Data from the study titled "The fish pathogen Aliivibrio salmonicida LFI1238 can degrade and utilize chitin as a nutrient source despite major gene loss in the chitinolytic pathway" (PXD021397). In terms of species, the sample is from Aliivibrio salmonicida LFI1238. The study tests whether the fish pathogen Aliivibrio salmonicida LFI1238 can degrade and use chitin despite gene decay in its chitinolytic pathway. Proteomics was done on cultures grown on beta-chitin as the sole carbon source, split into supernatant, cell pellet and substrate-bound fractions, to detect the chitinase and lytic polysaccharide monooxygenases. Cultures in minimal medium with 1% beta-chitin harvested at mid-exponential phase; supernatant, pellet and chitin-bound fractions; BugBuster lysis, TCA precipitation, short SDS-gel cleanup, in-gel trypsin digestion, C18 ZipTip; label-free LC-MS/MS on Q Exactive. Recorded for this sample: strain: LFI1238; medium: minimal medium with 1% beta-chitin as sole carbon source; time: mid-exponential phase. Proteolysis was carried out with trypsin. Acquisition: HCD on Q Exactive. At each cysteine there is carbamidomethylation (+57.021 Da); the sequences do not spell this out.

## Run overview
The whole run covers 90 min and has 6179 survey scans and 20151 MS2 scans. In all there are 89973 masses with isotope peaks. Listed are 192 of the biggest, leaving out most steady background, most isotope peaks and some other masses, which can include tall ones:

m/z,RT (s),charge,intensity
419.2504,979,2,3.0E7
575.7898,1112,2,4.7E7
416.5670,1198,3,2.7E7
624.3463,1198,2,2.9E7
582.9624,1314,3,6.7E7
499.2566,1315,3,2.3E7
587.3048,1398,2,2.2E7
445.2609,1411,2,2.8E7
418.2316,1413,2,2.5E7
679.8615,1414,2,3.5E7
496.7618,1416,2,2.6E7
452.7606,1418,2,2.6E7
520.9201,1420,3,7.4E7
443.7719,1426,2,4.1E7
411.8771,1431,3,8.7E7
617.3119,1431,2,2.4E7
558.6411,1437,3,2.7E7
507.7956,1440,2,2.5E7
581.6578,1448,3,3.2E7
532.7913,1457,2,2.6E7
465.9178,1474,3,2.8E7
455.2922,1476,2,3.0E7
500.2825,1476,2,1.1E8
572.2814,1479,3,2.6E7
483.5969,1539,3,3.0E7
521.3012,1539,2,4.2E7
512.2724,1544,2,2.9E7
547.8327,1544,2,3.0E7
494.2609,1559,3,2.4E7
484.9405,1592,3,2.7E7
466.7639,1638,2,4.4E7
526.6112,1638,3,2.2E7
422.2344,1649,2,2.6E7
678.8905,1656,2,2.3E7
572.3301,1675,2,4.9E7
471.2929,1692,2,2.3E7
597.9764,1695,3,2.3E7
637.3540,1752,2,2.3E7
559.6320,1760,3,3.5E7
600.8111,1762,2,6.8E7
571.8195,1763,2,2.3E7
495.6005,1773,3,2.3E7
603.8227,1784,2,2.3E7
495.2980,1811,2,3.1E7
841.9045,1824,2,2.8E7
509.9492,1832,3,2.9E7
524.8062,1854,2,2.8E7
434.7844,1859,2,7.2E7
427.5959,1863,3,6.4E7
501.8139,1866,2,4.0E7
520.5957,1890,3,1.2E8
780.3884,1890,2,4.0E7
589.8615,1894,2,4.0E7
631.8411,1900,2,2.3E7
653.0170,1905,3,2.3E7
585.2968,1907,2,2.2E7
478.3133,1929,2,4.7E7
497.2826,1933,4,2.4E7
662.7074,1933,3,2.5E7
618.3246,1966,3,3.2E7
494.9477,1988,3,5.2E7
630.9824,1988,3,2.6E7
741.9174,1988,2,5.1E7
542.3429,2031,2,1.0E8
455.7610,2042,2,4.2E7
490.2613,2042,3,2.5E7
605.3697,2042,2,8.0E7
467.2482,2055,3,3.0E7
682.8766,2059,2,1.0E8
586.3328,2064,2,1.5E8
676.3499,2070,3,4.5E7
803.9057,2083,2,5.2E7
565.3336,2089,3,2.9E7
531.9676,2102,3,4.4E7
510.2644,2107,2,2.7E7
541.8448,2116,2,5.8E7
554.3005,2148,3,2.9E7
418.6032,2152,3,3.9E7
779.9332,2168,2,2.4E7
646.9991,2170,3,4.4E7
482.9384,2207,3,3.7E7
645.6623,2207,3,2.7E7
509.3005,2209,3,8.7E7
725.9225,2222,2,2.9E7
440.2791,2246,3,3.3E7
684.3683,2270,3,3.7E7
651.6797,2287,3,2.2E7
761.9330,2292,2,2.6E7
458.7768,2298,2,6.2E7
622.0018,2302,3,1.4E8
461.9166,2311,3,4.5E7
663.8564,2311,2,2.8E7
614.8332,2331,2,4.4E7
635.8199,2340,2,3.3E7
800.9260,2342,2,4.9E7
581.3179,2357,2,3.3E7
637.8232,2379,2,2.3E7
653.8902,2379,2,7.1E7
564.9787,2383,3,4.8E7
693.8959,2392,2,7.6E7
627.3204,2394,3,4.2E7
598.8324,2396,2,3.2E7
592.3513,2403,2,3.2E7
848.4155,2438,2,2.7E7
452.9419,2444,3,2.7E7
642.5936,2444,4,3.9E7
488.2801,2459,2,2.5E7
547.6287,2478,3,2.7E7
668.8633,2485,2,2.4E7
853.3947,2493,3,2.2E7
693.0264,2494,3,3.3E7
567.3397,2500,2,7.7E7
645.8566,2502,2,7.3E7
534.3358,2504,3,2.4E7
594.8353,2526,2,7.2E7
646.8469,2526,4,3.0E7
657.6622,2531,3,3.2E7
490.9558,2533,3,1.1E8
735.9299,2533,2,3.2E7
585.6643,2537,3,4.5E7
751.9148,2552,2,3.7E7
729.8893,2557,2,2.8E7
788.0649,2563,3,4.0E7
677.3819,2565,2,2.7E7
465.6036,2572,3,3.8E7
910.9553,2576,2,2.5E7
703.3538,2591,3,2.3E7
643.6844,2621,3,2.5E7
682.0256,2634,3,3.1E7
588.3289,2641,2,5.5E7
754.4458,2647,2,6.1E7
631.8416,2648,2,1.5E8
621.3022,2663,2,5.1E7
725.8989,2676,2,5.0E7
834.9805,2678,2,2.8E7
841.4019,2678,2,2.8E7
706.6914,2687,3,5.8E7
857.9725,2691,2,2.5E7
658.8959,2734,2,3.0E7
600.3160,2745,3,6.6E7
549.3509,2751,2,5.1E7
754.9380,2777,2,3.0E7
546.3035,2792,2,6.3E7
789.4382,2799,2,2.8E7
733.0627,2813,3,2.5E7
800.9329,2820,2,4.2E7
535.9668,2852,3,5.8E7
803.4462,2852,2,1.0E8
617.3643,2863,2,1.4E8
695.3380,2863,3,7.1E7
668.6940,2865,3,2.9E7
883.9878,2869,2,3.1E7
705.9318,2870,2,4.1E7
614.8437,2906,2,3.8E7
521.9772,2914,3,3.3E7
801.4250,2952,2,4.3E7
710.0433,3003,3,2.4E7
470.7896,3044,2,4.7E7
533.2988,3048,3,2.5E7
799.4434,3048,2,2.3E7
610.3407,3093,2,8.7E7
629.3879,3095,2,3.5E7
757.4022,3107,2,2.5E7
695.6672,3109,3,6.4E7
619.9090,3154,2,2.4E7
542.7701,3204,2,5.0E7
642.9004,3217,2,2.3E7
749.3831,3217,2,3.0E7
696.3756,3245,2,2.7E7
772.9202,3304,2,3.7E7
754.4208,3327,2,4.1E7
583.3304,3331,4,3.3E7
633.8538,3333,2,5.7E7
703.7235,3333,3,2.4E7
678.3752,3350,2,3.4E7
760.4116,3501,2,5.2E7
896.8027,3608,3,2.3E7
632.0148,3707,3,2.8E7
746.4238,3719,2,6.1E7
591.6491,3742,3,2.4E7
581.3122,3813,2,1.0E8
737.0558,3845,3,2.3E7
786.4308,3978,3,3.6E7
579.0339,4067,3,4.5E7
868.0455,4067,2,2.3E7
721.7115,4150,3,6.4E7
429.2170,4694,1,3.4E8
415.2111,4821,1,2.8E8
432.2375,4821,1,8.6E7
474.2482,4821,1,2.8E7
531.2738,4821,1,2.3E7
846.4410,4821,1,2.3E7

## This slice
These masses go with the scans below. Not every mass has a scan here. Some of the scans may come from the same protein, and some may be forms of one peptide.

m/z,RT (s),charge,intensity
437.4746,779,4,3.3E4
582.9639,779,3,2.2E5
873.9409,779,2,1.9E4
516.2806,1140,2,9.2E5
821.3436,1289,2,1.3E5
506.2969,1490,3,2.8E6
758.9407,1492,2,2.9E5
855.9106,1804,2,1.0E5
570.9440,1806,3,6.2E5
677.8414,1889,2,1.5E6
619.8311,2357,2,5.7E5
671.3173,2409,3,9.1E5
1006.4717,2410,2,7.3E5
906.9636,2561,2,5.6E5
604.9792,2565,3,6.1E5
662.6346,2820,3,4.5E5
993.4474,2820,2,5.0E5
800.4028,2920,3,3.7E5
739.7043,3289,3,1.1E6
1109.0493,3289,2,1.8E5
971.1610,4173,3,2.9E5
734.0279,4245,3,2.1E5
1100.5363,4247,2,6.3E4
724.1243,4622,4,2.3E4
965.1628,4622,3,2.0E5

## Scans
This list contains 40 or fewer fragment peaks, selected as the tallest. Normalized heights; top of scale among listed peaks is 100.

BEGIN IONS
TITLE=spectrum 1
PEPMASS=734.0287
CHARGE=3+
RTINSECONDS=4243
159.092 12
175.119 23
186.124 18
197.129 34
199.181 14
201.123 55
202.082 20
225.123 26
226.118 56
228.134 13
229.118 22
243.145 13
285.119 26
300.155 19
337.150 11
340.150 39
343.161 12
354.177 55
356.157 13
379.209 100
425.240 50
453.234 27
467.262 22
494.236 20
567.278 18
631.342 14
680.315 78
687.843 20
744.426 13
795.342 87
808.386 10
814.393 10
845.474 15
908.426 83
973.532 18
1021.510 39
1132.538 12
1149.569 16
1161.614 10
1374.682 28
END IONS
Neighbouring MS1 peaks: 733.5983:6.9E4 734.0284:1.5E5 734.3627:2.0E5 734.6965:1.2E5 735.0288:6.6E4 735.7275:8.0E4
Top candidate: [-17.0265]-QIDINSTAPQQLIDWDGFR
Confidence: very strong
Source protein: 2',3'-cyclic-nucleotide 2'-phosphodiesterase/3'-nucleotidase (cpdB, B6ELP1)
What each peak is: immonium W (159.092), y1 (175.119), a2 (197.129), internal ID-CO (201.123), internal NS (202.082), b2 (225.123), internal PQ (226.118), internal IN (228.134), internal ID (229.118), b3 (340.150), internal DIN (343.161), internal PQQ (354.177), y3 (379.209), a4 (425.240), b4 (453.234), internal PQQL (467.262), y4 (494.236), b5 (567.278), y5 (680.315), y11^2 (687.843), y6 (795.342), b8-H2O (808.386), y7 (908.426), y8 (1021.510), y9-NH3 (1132.538), y9 (1149.569), y11 (1374.682)

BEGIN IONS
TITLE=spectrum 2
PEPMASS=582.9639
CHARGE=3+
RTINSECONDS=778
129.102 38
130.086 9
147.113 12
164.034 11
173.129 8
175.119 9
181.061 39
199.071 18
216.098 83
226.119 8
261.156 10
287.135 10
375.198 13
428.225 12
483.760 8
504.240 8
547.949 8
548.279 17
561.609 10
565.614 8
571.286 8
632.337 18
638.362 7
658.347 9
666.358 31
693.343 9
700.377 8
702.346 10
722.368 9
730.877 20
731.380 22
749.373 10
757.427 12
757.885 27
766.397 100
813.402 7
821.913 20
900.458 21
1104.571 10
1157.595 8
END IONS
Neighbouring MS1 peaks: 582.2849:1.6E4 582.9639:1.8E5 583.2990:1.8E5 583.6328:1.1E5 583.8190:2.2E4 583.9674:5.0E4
Top candidate: SQAEARPIFDKENNK
Confidence: very strong
Source protein: 2',3'-cyclic-nucleotide 2'-phosphodiesterase/3'-nucleotidase (cpdB, B6ELP1)
What each peak is: y1-H2O (129.102), y1-NH3 (130.086), y1 (147.113), b2-NH3 (199.071), b2 (216.098), y2 (261.156), b3 (287.135), y3 (375.198), internal AEAR (428.225), y4 (504.240), y5 (632.337), y11^2 (666.358), y12^2 (730.877), y12^2 M+1 (731.380), y13-NH3^2 (757.885), y13^2 (766.397), y14-NH3^2 (821.913), y9 (1104.571)

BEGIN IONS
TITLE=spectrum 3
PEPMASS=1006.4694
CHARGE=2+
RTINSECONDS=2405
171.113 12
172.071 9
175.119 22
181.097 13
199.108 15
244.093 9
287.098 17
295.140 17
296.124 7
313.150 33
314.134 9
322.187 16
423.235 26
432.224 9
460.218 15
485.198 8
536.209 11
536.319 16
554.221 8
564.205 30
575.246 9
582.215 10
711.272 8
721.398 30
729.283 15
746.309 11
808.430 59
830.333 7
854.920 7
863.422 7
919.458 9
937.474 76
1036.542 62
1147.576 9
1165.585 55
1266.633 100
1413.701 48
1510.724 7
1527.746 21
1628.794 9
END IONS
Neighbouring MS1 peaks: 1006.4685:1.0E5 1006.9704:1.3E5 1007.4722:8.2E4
Top candidate: GNDPTNFTEVESGQLTFR
Confidence: very strong
Source protein: 2',3'-cyclic-nucleotide 2'-phosphodiesterase/3'-nucleotidase (cpdB, B6ELP1)
What each peak is: internal PT-CO (171.113), b2 (172.071), y1 (175.119), internal PT-H2O (181.097), internal PT (199.108), b3 (287.098), internal PTN-H2O (295.140), internal DPT-H2O (296.124), internal PTN (313.150), internal DPT (314.134), y2 (322.187), y3 (423.235), internal PTNF (460.218), b5 (485.198), y4 (536.319), b6-NH3 (582.215), y6 (721.398), b7-NH3 (729.283), b7 (746.309), y7 (808.430), b8-NH3 (830.333), y15-NH3^2 (854.920), y15^2 (863.422), y8-H2O (919.458), y8 (937.474), y9 (1036.542), y10-H2O (1147.576), y10 (1165.585), y11 (1266.633), y12 (1413.701), y13-NH3 (1510.724), y13 (1527.746), y14 (1628.794)

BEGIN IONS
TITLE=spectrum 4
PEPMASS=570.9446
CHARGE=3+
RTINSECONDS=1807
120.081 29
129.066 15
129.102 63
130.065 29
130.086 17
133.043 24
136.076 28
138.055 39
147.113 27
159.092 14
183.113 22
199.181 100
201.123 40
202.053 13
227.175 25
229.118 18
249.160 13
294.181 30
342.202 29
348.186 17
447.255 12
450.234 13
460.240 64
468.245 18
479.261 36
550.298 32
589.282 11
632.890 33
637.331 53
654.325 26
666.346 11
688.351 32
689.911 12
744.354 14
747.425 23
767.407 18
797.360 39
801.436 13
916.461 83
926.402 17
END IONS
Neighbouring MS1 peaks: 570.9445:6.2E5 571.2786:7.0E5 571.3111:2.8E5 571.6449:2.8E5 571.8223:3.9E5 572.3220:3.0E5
Top candidate: EVKEWLECSAGQFK
Confidence: very strong
Source protein: 2',3'-cyclic-nucleotide 2'-phosphodiesterase/3'-nucleotidase (cpdB, B6ELP1)
What each peak is: immonium F (120.081), y1-H2O (129.102), y1-NH3 (130.086), immonium C(cam) (133.043), y1 (147.113), immonium W (159.092), a2 (201.123), b2 (229.118), y2 (294.181), b4-H2O (468.245), y4 (479.261), y5 (550.298), y6 (637.331), b5-H2O (654.325), b6-H2O (767.407), y7 (797.360), y8 (926.402)

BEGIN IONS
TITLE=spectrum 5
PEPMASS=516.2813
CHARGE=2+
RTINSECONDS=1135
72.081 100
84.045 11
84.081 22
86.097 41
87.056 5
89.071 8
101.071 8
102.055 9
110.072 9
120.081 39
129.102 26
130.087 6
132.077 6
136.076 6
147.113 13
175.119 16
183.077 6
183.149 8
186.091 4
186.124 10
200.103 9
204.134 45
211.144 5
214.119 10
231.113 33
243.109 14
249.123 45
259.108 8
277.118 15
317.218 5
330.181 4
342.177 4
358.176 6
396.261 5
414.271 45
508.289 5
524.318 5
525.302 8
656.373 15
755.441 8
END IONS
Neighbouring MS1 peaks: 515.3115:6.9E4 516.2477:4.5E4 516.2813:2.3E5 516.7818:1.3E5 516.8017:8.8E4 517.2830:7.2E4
Top candidate: EFVNQPIGK
Confidence: very strong
Source protein: 2',3'-cyclic-nucleotide 2'-phosphodiesterase/3'-nucleotidase (cpdB, B6ELP1)
What each peak is: immonium V (72.081), immonium E-H2O (84.045), immonium K-NH3 (84.081), immonium L/I (86.097), immonium N (87.056), immonium Q (101.071), a1 (102.055), immonium F (120.081), y1-H2O (129.102), y1-NH3 (130.087), y1 (147.113), internal PI-CO (183.149), y2-H2O (186.124), y2 (204.134), internal PI (211.144), internal VN (214.119), internal NQ (243.109), a2 (249.123), b2-H2O (259.108), b2 (277.118), y3 (317.218), internal VNQ (342.177), b3-H2O (358.176), y4-H2O (396.261), y4 (414.271), y5-NH3 (525.302), y6 (656.373), y7 (755.441)

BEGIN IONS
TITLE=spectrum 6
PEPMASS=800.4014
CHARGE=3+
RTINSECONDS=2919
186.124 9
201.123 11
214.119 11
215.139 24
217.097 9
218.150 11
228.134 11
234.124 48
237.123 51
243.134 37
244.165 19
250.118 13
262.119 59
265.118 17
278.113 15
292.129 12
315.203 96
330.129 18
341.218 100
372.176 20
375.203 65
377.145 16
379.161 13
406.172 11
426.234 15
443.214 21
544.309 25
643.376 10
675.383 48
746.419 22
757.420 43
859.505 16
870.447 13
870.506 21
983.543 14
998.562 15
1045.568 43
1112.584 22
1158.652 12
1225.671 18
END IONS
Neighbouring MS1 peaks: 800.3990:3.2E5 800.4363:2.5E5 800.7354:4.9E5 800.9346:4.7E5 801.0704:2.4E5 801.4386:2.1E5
Top candidate: TYNFDVIDGVNYQINVTQPAK
Confidence: strong
Source protein: 2',3'-cyclic-nucleotide 2'-phosphodiesterase/3'-nucleotidase (cpdB, B6ELP1)
What each peak is: y2-NH3 (201.123), y2 (218.150), a2 (237.123), b2 (265.118), y3 (315.203), internal NFD (377.145), b3 (379.161), internal NYQ (406.172), y4-NH3 (426.234), y5 (544.309), y6 (643.376), y7 (757.420), y8 (870.506), y9 (998.562)
Probably mixed in: IEEALGELAPFNGLK, 2+, precursor 800.93. Ions: b2 (243.134), b3 (372.176), b4 (443.214), y6 (675.383), y7 (746.419), y8 (859.505), y10 (1045.568), y11 (1158.652)

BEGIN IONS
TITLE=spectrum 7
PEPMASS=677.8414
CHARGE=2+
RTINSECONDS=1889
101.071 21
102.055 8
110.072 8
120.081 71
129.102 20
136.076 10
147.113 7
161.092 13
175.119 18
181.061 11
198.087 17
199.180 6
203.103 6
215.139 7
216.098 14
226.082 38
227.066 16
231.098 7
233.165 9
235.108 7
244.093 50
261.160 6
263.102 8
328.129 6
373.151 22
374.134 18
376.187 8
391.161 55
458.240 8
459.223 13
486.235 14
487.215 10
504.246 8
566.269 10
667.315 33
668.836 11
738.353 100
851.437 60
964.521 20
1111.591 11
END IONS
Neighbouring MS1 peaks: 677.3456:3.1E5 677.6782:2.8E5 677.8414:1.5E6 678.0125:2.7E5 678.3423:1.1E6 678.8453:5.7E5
Top candidate: QDFLIATNNYR
Confidence: very strong
Source protein: 2',3'-cyclic-nucleotide 2'-phosphodiesterase/3'-nucleotidase (cpdB, B6ELP1)
What each peak is: a1 (101.071), immonium F (120.081), immonium Y (136.076), y1 (175.119), a2 (216.098), b2-H2O (226.082), b2-NH3 (227.066), internal FL-CO (233.165), internal DF-CO (235.108), b2 (244.093), internal FL (261.160), internal DF (263.102), b3-H2O (373.151), b3-NH3 (374.134), internal DFL (376.187), b3 (391.161), b4-H2O (486.235), b4-NH3 (487.215), b4 (504.246), y4 (566.269), y5 (667.315), precursor-H2O^2 (668.836), y6 (738.353), y7 (851.437), y8 (964.521), y9 (1111.591)

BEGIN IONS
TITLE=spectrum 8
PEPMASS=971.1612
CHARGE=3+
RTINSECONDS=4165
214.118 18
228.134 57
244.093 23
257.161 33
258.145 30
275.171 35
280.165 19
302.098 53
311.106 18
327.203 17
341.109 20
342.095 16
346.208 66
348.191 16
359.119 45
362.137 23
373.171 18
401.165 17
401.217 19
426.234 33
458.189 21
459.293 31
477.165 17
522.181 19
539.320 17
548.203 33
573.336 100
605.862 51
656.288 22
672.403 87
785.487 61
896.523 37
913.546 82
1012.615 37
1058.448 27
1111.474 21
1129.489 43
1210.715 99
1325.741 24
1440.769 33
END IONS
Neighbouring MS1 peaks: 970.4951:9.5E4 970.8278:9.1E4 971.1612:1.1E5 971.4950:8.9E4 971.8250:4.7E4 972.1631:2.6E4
Top candidate: ADDVM[+15.9949]YSFLALVQDDPTVQIVNLAQK with an M+2 precursor
Confidence: very strong
Source protein: 2',3'-cyclic-nucleotide 2'-phosphodiesterase/3'-nucleotidase (cpdB, B6ELP1)
What each peak is: internal VN (214.118), internal VQ (228.134), internal QD (244.093), y2-H2O (257.161), y2-NH3 (258.145), y2 (275.171), b3 (302.098), internal M[+15.9949]Y (311.106), internal IVN (327.203), y3 (346.208), internal SFL (348.191), internal QDD (359.119), internal DVM[+15.9949] (362.137), a4 (373.171), b4 (401.165), internal PTVQ (426.234), internal VQDD (458.189), y4 (459.293), internal DDVM[+15.9949] (477.165), internal PTVQI (539.320), b5 (548.203), y5 (573.336), y11^2 (605.862), y6 (672.403), y7 (785.487), y8-NH3 (896.523), y8 (913.546), y9 (1012.615), b9 (1058.448), b10-H2O (1111.474), b10 (1129.489), y11 (1210.715), y12 (1325.741), y13 (1440.769)

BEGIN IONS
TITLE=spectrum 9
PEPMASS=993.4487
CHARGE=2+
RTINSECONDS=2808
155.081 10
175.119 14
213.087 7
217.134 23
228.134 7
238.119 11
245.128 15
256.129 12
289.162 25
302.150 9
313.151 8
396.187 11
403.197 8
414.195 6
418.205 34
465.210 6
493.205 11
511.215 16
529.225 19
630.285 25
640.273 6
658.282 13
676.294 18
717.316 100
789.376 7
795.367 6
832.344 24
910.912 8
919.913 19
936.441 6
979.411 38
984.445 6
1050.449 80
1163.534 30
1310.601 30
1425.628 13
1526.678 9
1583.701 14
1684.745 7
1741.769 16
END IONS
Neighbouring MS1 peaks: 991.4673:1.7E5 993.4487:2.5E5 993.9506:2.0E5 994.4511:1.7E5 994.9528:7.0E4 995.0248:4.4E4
Top candidate: FPGTGTDFIAFDSPDENR
Confidence: very strong
Source protein: 2',3'-cyclic-nucleotide 2'-phosphodiesterase/3'-nucleotidase (cpdB, B6ELP1)
What each peak is: internal PG (155.081), y1 (175.119), internal PD (213.087), a2 (217.134), internal PGT-H2O (238.119), b2 (245.128), internal PGT (256.129), y2 (289.162), b3 (302.150), internal PGTG (313.151), b4 (403.197), internal PGTGT (414.195), y3 (418.205), internal PGTGTD (529.225), y5 (630.285), b7-H2O (658.282), b7 (676.294), y6 (717.316), y7 (832.344), y17-H2O^2 (910.912), y17^2 (919.913), b9 (936.441), y8 (979.411), precursor-H2O^2 (984.445), y9 (1050.449), y10 (1163.534), y11 (1310.601), y12 (1425.628), y13 (1526.678), y14 (1583.701), y15 (1684.745), y16 (1741.769)

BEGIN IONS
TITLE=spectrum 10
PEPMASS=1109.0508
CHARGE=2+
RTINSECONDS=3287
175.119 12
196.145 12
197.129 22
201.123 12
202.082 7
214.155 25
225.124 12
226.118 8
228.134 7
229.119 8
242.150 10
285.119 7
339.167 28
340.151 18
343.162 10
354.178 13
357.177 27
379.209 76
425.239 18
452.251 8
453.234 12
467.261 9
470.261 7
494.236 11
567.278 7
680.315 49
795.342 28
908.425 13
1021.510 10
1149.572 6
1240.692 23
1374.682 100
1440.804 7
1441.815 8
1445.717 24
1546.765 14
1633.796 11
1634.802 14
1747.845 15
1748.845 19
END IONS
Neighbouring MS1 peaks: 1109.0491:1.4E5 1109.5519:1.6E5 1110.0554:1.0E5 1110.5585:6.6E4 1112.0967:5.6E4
Against scan 1, this peptide measures about 17.02 Da heavier. The peaks in common include that scan's y3, y4, y5, y6, y7, y8, y9 and y11. Moved by the same mass: that scan's b2 to 242.150, b3 to 357.177, b4 to 470.261.
Top candidate: QIDINSTAPQQLIDWDGFR
Confidence: very strong
Source protein: 2',3'-cyclic-nucleotide 2'-phosphodiesterase/3'-nucleotidase (cpdB, B6ELP1)
What each peak is: y1 (175.119), internal ID-CO (201.123), internal NS (202.082), a2 (214.155), b2-NH3 (225.124), internal PQ (226.118), internal IN (228.134), internal ID (229.119), b2 (242.150), b3-H2O (339.167), b3-NH3 (340.151), internal DIN (343.162), internal PQQ (354.178), b3 (357.177), y3 (379.209), b4-H2O (452.251), b4-NH3 (453.234), internal PQQL (467.261), b4 (470.261), y4 (494.236), b5-NH3 (567.278), y5 (680.315), y6 (795.342), y7 (908.425), y8 (1021.510), y9 (1149.572), y11 (1374.682), y12 (1445.717), y13 (1546.765), y14 (1633.796), y14 M+1 (1634.802), y15 (1747.845), y15 M+1 (1748.845)

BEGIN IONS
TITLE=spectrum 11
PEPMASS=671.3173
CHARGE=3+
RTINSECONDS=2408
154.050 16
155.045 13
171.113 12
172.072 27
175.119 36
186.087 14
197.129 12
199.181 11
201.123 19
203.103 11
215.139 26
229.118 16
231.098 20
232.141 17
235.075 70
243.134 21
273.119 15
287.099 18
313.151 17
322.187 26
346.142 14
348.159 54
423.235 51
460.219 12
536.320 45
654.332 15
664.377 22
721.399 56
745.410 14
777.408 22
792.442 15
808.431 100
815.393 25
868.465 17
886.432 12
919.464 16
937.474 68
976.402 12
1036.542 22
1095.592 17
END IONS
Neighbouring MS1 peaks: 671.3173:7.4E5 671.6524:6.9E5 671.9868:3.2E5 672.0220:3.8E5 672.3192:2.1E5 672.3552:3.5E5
Same neutral mass as scan 3, at another charge and at about the same time. The peaks in common include that scan's y1, y2, y3, y4, y6, y7, y8 and y9.
Top candidate: GNDPTNFTEVESGQLTFR
Confidence: very strong
Source protein: 2',3'-cyclic-nucleotide 2'-phosphodiesterase/3'-nucleotidase (cpdB, B6ELP1)
What each peak is: b2-NH3 (155.045), b2 (172.072), y1 (175.119), internal GQ (186.087), internal LT-H2O (197.129), internal EV-CO (201.123), internal TE-CO (203.103), internal LT (215.139), internal EV (229.118), internal TE (231.098), internal SGQ (273.119), b3 (287.099), internal PTN (313.151), y2 (322.187), y3 (423.235), internal PTNF (460.219), y4 (536.320), y5 (664.377), y6 (721.399), y7 (808.431), y8-H2O (919.464), y8 (937.474), b9 (976.402), y9 (1036.542)

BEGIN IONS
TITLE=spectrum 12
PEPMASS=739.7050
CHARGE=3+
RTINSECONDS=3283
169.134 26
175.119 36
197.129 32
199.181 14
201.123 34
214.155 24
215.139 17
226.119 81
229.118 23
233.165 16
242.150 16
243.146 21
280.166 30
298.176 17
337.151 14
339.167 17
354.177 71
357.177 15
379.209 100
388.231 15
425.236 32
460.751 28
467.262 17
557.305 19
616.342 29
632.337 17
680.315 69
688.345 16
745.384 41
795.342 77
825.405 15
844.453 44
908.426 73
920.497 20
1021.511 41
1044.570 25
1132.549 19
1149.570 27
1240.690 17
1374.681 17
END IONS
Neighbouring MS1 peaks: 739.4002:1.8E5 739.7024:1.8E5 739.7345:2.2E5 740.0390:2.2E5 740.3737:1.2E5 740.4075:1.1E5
Same neutral mass as scan 10, in a different charge state and at about the same time. Shared peaks include that scan's y1, y3, y5, y6, y7, y8, y9 and y11.
Top candidate: QIDINSTAPQQLIDWDGFR
Confidence: very strong
Source protein: 2',3'-cyclic-nucleotide 2'-phosphodiesterase/3'-nucleotidase (cpdB, B6ELP1)
What each peak is: y1 (175.119), internal ID-CO (201.123), a2 (214.155), internal PQ (226.119), internal ID (229.118), b2 (242.150), b3-H2O (339.167), internal PQQ (354.177), b3 (357.177), y3 (379.209), internal PQQL (467.262), y5 (680.315), y6 (795.342), b8-H2O (825.405), y7 (908.426), y8 (1021.511), y9-NH3 (1132.549), y9 (1149.570), y11 (1374.681)
Probably mixed in: IFTEEGVSIPVTVVEVEVNR, 3+, precursor 739.40. Ions: y3 (388.231), y5 (616.342), y6 (745.384), y7 (844.453), y9 (1044.570), y11 (1240.690)

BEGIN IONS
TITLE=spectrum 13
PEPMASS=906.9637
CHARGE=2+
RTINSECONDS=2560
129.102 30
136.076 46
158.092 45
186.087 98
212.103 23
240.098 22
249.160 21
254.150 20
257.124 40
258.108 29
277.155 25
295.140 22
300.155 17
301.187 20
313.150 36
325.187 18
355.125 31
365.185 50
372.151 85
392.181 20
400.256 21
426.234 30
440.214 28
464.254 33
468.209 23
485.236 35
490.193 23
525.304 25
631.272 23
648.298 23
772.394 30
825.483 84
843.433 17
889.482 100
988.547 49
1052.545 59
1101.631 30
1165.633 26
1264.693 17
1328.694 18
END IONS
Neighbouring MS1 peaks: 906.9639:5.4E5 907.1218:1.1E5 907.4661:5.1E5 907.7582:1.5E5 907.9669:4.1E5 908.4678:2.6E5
Top candidate: NAADLYLYPNTLVAM[+15.9949]K
Confidence: very strong
Source protein: 2',3'-cyclic-nucleotide 2'-phosphodiesterase/3'-nucleotidase (cpdB, B6ELP1)
What each peak is: y1-H2O (129.102), immonium Y (136.076), a2 (158.092), b2 (186.087), internal PN (212.103), b3-NH3 (240.098), internal LY-CO (249.160), b3 (257.124), internal AAD (258.108), internal LY (277.155), internal PNT-H2O (295.140), internal ADL (300.155), y3-CH4SO (301.187), internal PNT (313.150), b4-NH3 (355.125), y3 (365.185), b4 (372.151), internal DLY (392.181), y4-CH4SO (400.256), internal PNTL (426.234), y4 (464.254), b5-NH3 (468.209), b5 (485.236), internal PNTLV (525.304), b6-NH3 (631.272), b6 (648.298), y8-CH4SO (825.483), y8 (889.482), y9-CH4SO (988.547), y9 (1052.545), y10-CH4SO (1101.631), y10 (1165.633), y11-CH4SO (1264.693), y11 (1328.694)

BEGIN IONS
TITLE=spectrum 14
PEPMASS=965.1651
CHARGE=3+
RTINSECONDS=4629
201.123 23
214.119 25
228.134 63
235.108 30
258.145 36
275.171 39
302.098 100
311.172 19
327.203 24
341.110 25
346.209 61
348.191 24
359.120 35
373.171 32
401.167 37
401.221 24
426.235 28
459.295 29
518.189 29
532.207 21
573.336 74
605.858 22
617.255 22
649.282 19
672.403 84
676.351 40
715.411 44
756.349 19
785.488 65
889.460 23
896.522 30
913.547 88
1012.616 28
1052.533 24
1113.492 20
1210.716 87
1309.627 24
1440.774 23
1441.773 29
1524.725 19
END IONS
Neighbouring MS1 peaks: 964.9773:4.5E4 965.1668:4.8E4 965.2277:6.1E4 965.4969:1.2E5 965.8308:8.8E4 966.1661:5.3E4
Top candidate: ADDVMYSFLALVQDDPTVQIVNLAQK
Confidence: very strong
Source protein: 2',3'-cyclic-nucleotide 2'-phosphodiesterase/3'-nucleotidase (cpdB, B6ELP1)
What each peak is: internal TV (201.123), internal VN (214.119), internal VQ (228.134), internal SF (235.108), y2-NH3 (258.145), y2 (275.171), b3 (302.098), internal IVN (327.203), y3 (346.209), internal SFL (348.191), internal QDD (359.120), a4 (373.171), b4 (401.167), internal PTVQ (426.235), y4 (459.295), b5 (532.207), y5 (573.336), y11^2 (605.858), y6 (672.403), y7 (785.488), y8-NH3 (896.522), y8 (913.547), y9 (1012.616), b10 (1113.492), y11 (1210.716), y13 (1440.774), y13 M+1 (1441.773)

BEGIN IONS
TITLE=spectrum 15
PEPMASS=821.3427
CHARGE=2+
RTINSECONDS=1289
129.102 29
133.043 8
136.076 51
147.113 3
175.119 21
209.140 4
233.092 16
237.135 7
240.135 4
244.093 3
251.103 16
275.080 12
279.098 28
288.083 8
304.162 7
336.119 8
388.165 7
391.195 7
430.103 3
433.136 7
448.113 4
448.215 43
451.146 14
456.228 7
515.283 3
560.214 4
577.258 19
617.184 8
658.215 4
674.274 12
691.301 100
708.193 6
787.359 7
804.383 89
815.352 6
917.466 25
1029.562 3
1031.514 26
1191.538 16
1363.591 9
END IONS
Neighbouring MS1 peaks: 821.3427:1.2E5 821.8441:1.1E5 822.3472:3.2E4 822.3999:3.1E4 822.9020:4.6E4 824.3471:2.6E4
Top candidate: YDGDCNLINEGSER
Confidence: very strong
Source protein: 2',3'-cyclic-nucleotide 2'-phosphodiesterase/3'-nucleotidase (cpdB, B6ELP1)
What each peak is: immonium C(cam) (133.043), immonium Y (136.076), y1 (175.119), internal NE (244.093), a2 (251.103), internal CN (275.080), b2 (279.098), internal DGD (288.083), y2 (304.162), b3 (336.119), internal CNL (388.165), y3 (391.195), b4-H2O (433.136), internal DGDC (448.113), y4 (448.215), b4 (451.146), y5 (577.258), y6-NH3 (674.274), y6 (691.301), b6-NH3 (708.193), y7-NH3 (787.359), y7 (804.383), y8 (917.466), y9 (1031.514), y10 (1191.538), y12 (1363.591)

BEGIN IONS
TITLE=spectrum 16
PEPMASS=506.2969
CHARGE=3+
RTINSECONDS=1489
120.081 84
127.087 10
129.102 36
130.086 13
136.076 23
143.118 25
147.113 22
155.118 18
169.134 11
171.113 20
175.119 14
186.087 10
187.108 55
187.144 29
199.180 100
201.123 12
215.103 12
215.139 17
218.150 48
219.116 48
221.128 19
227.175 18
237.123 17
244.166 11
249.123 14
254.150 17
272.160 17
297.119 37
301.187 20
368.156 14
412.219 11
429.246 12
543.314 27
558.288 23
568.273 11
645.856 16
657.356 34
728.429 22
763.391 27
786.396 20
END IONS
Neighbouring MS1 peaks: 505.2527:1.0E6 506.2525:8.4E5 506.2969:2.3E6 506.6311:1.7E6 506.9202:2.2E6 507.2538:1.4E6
Top candidate: IIGLTYQGKPIDAK
Confidence: strong
Source protein: 2',3'-cyclic-nucleotide 2'-phosphodiesterase/3'-nucleotidase (cpdB, B6ELP1)
What each peak is: y1-H2O (129.102), y1-NH3 (130.086), immonium Y (136.076), y1 (147.113), a2 (199.180), y2-NH3 (201.123), y2 (218.150), b2 (227.175), y5^2 (272.160), y5 (543.314), y12^2 (645.856), y7 (728.429)

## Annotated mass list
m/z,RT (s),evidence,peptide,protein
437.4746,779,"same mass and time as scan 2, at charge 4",SQAEARPIFDKENNK,cpdB
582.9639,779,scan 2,SQAEARPIFDKENNK,cpdB
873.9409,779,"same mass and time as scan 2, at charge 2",SQAEARPIFDKENNK,cpdB
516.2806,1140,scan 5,EFVNQPIGK,cpdB
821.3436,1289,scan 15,YDGDCNLINEGSER,cpdB
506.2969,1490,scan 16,IIGLTYQGKPIDAK,cpdB
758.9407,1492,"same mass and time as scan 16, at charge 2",IIGLTYQGKPIDAK,cpdB
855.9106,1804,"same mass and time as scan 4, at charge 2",EVKEWLECSAGQFK,cpdB
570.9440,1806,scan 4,EVKEWLECSAGQFK,cpdB
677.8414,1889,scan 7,QDFLIATNNYR,cpdB
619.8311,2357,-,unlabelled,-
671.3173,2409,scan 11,GNDPTNFTEVESGQLTFR,cpdB
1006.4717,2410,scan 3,GNDPTNFTEVESGQLTFR,cpdB
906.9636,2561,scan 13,NAADLYLYPNTLVAM[+15.9949]K,cpdB
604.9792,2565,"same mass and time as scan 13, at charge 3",NAADLYLYPNTLVAM[+15.9949]K,cpdB
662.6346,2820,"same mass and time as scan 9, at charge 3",FPGTGTDFIAFDSPDENR,cpdB
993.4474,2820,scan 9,FPGTGTDFIAFDSPDENR,cpdB
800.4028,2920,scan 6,TYNFDVIDGVNYQINVTQPAK,cpdB
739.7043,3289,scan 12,QIDINSTAPQQLIDWDGFR,cpdB
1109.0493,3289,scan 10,QIDINSTAPQQLIDWDGFR,cpdB
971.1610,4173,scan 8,ADDVM[+15.9949]YSFLALVQDDPTVQIVNLAQK with an M+2 precursor,cpdB
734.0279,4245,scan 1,[-17.0265]-QIDINSTAPQQLIDWDGFR,cpdB
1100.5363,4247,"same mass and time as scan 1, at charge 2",[-17.0265]-QIDINSTAPQQLIDWDGFR,cpdB
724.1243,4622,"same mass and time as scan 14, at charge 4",ADDVMYSFLALVQDDPTVQIVNLAQK,cpdB
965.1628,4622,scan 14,ADDVMYSFLALVQDDPTVQIVNLAQK,cpdB

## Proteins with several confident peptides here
- Scans 1, 2, 3, 4, 5, 6, 7, 8, 9, 10, 11, 12, 13, 14, 15 and 16: 12 peptides of 2',3'-cyclic-nucleotide 2'-phosphodiesterase/3'-nucleotidase (cpdB, B6ELP1). These scans cover residues 327-341, 363-397, 428-461, 466-558 and 564-581 of its 660 residues.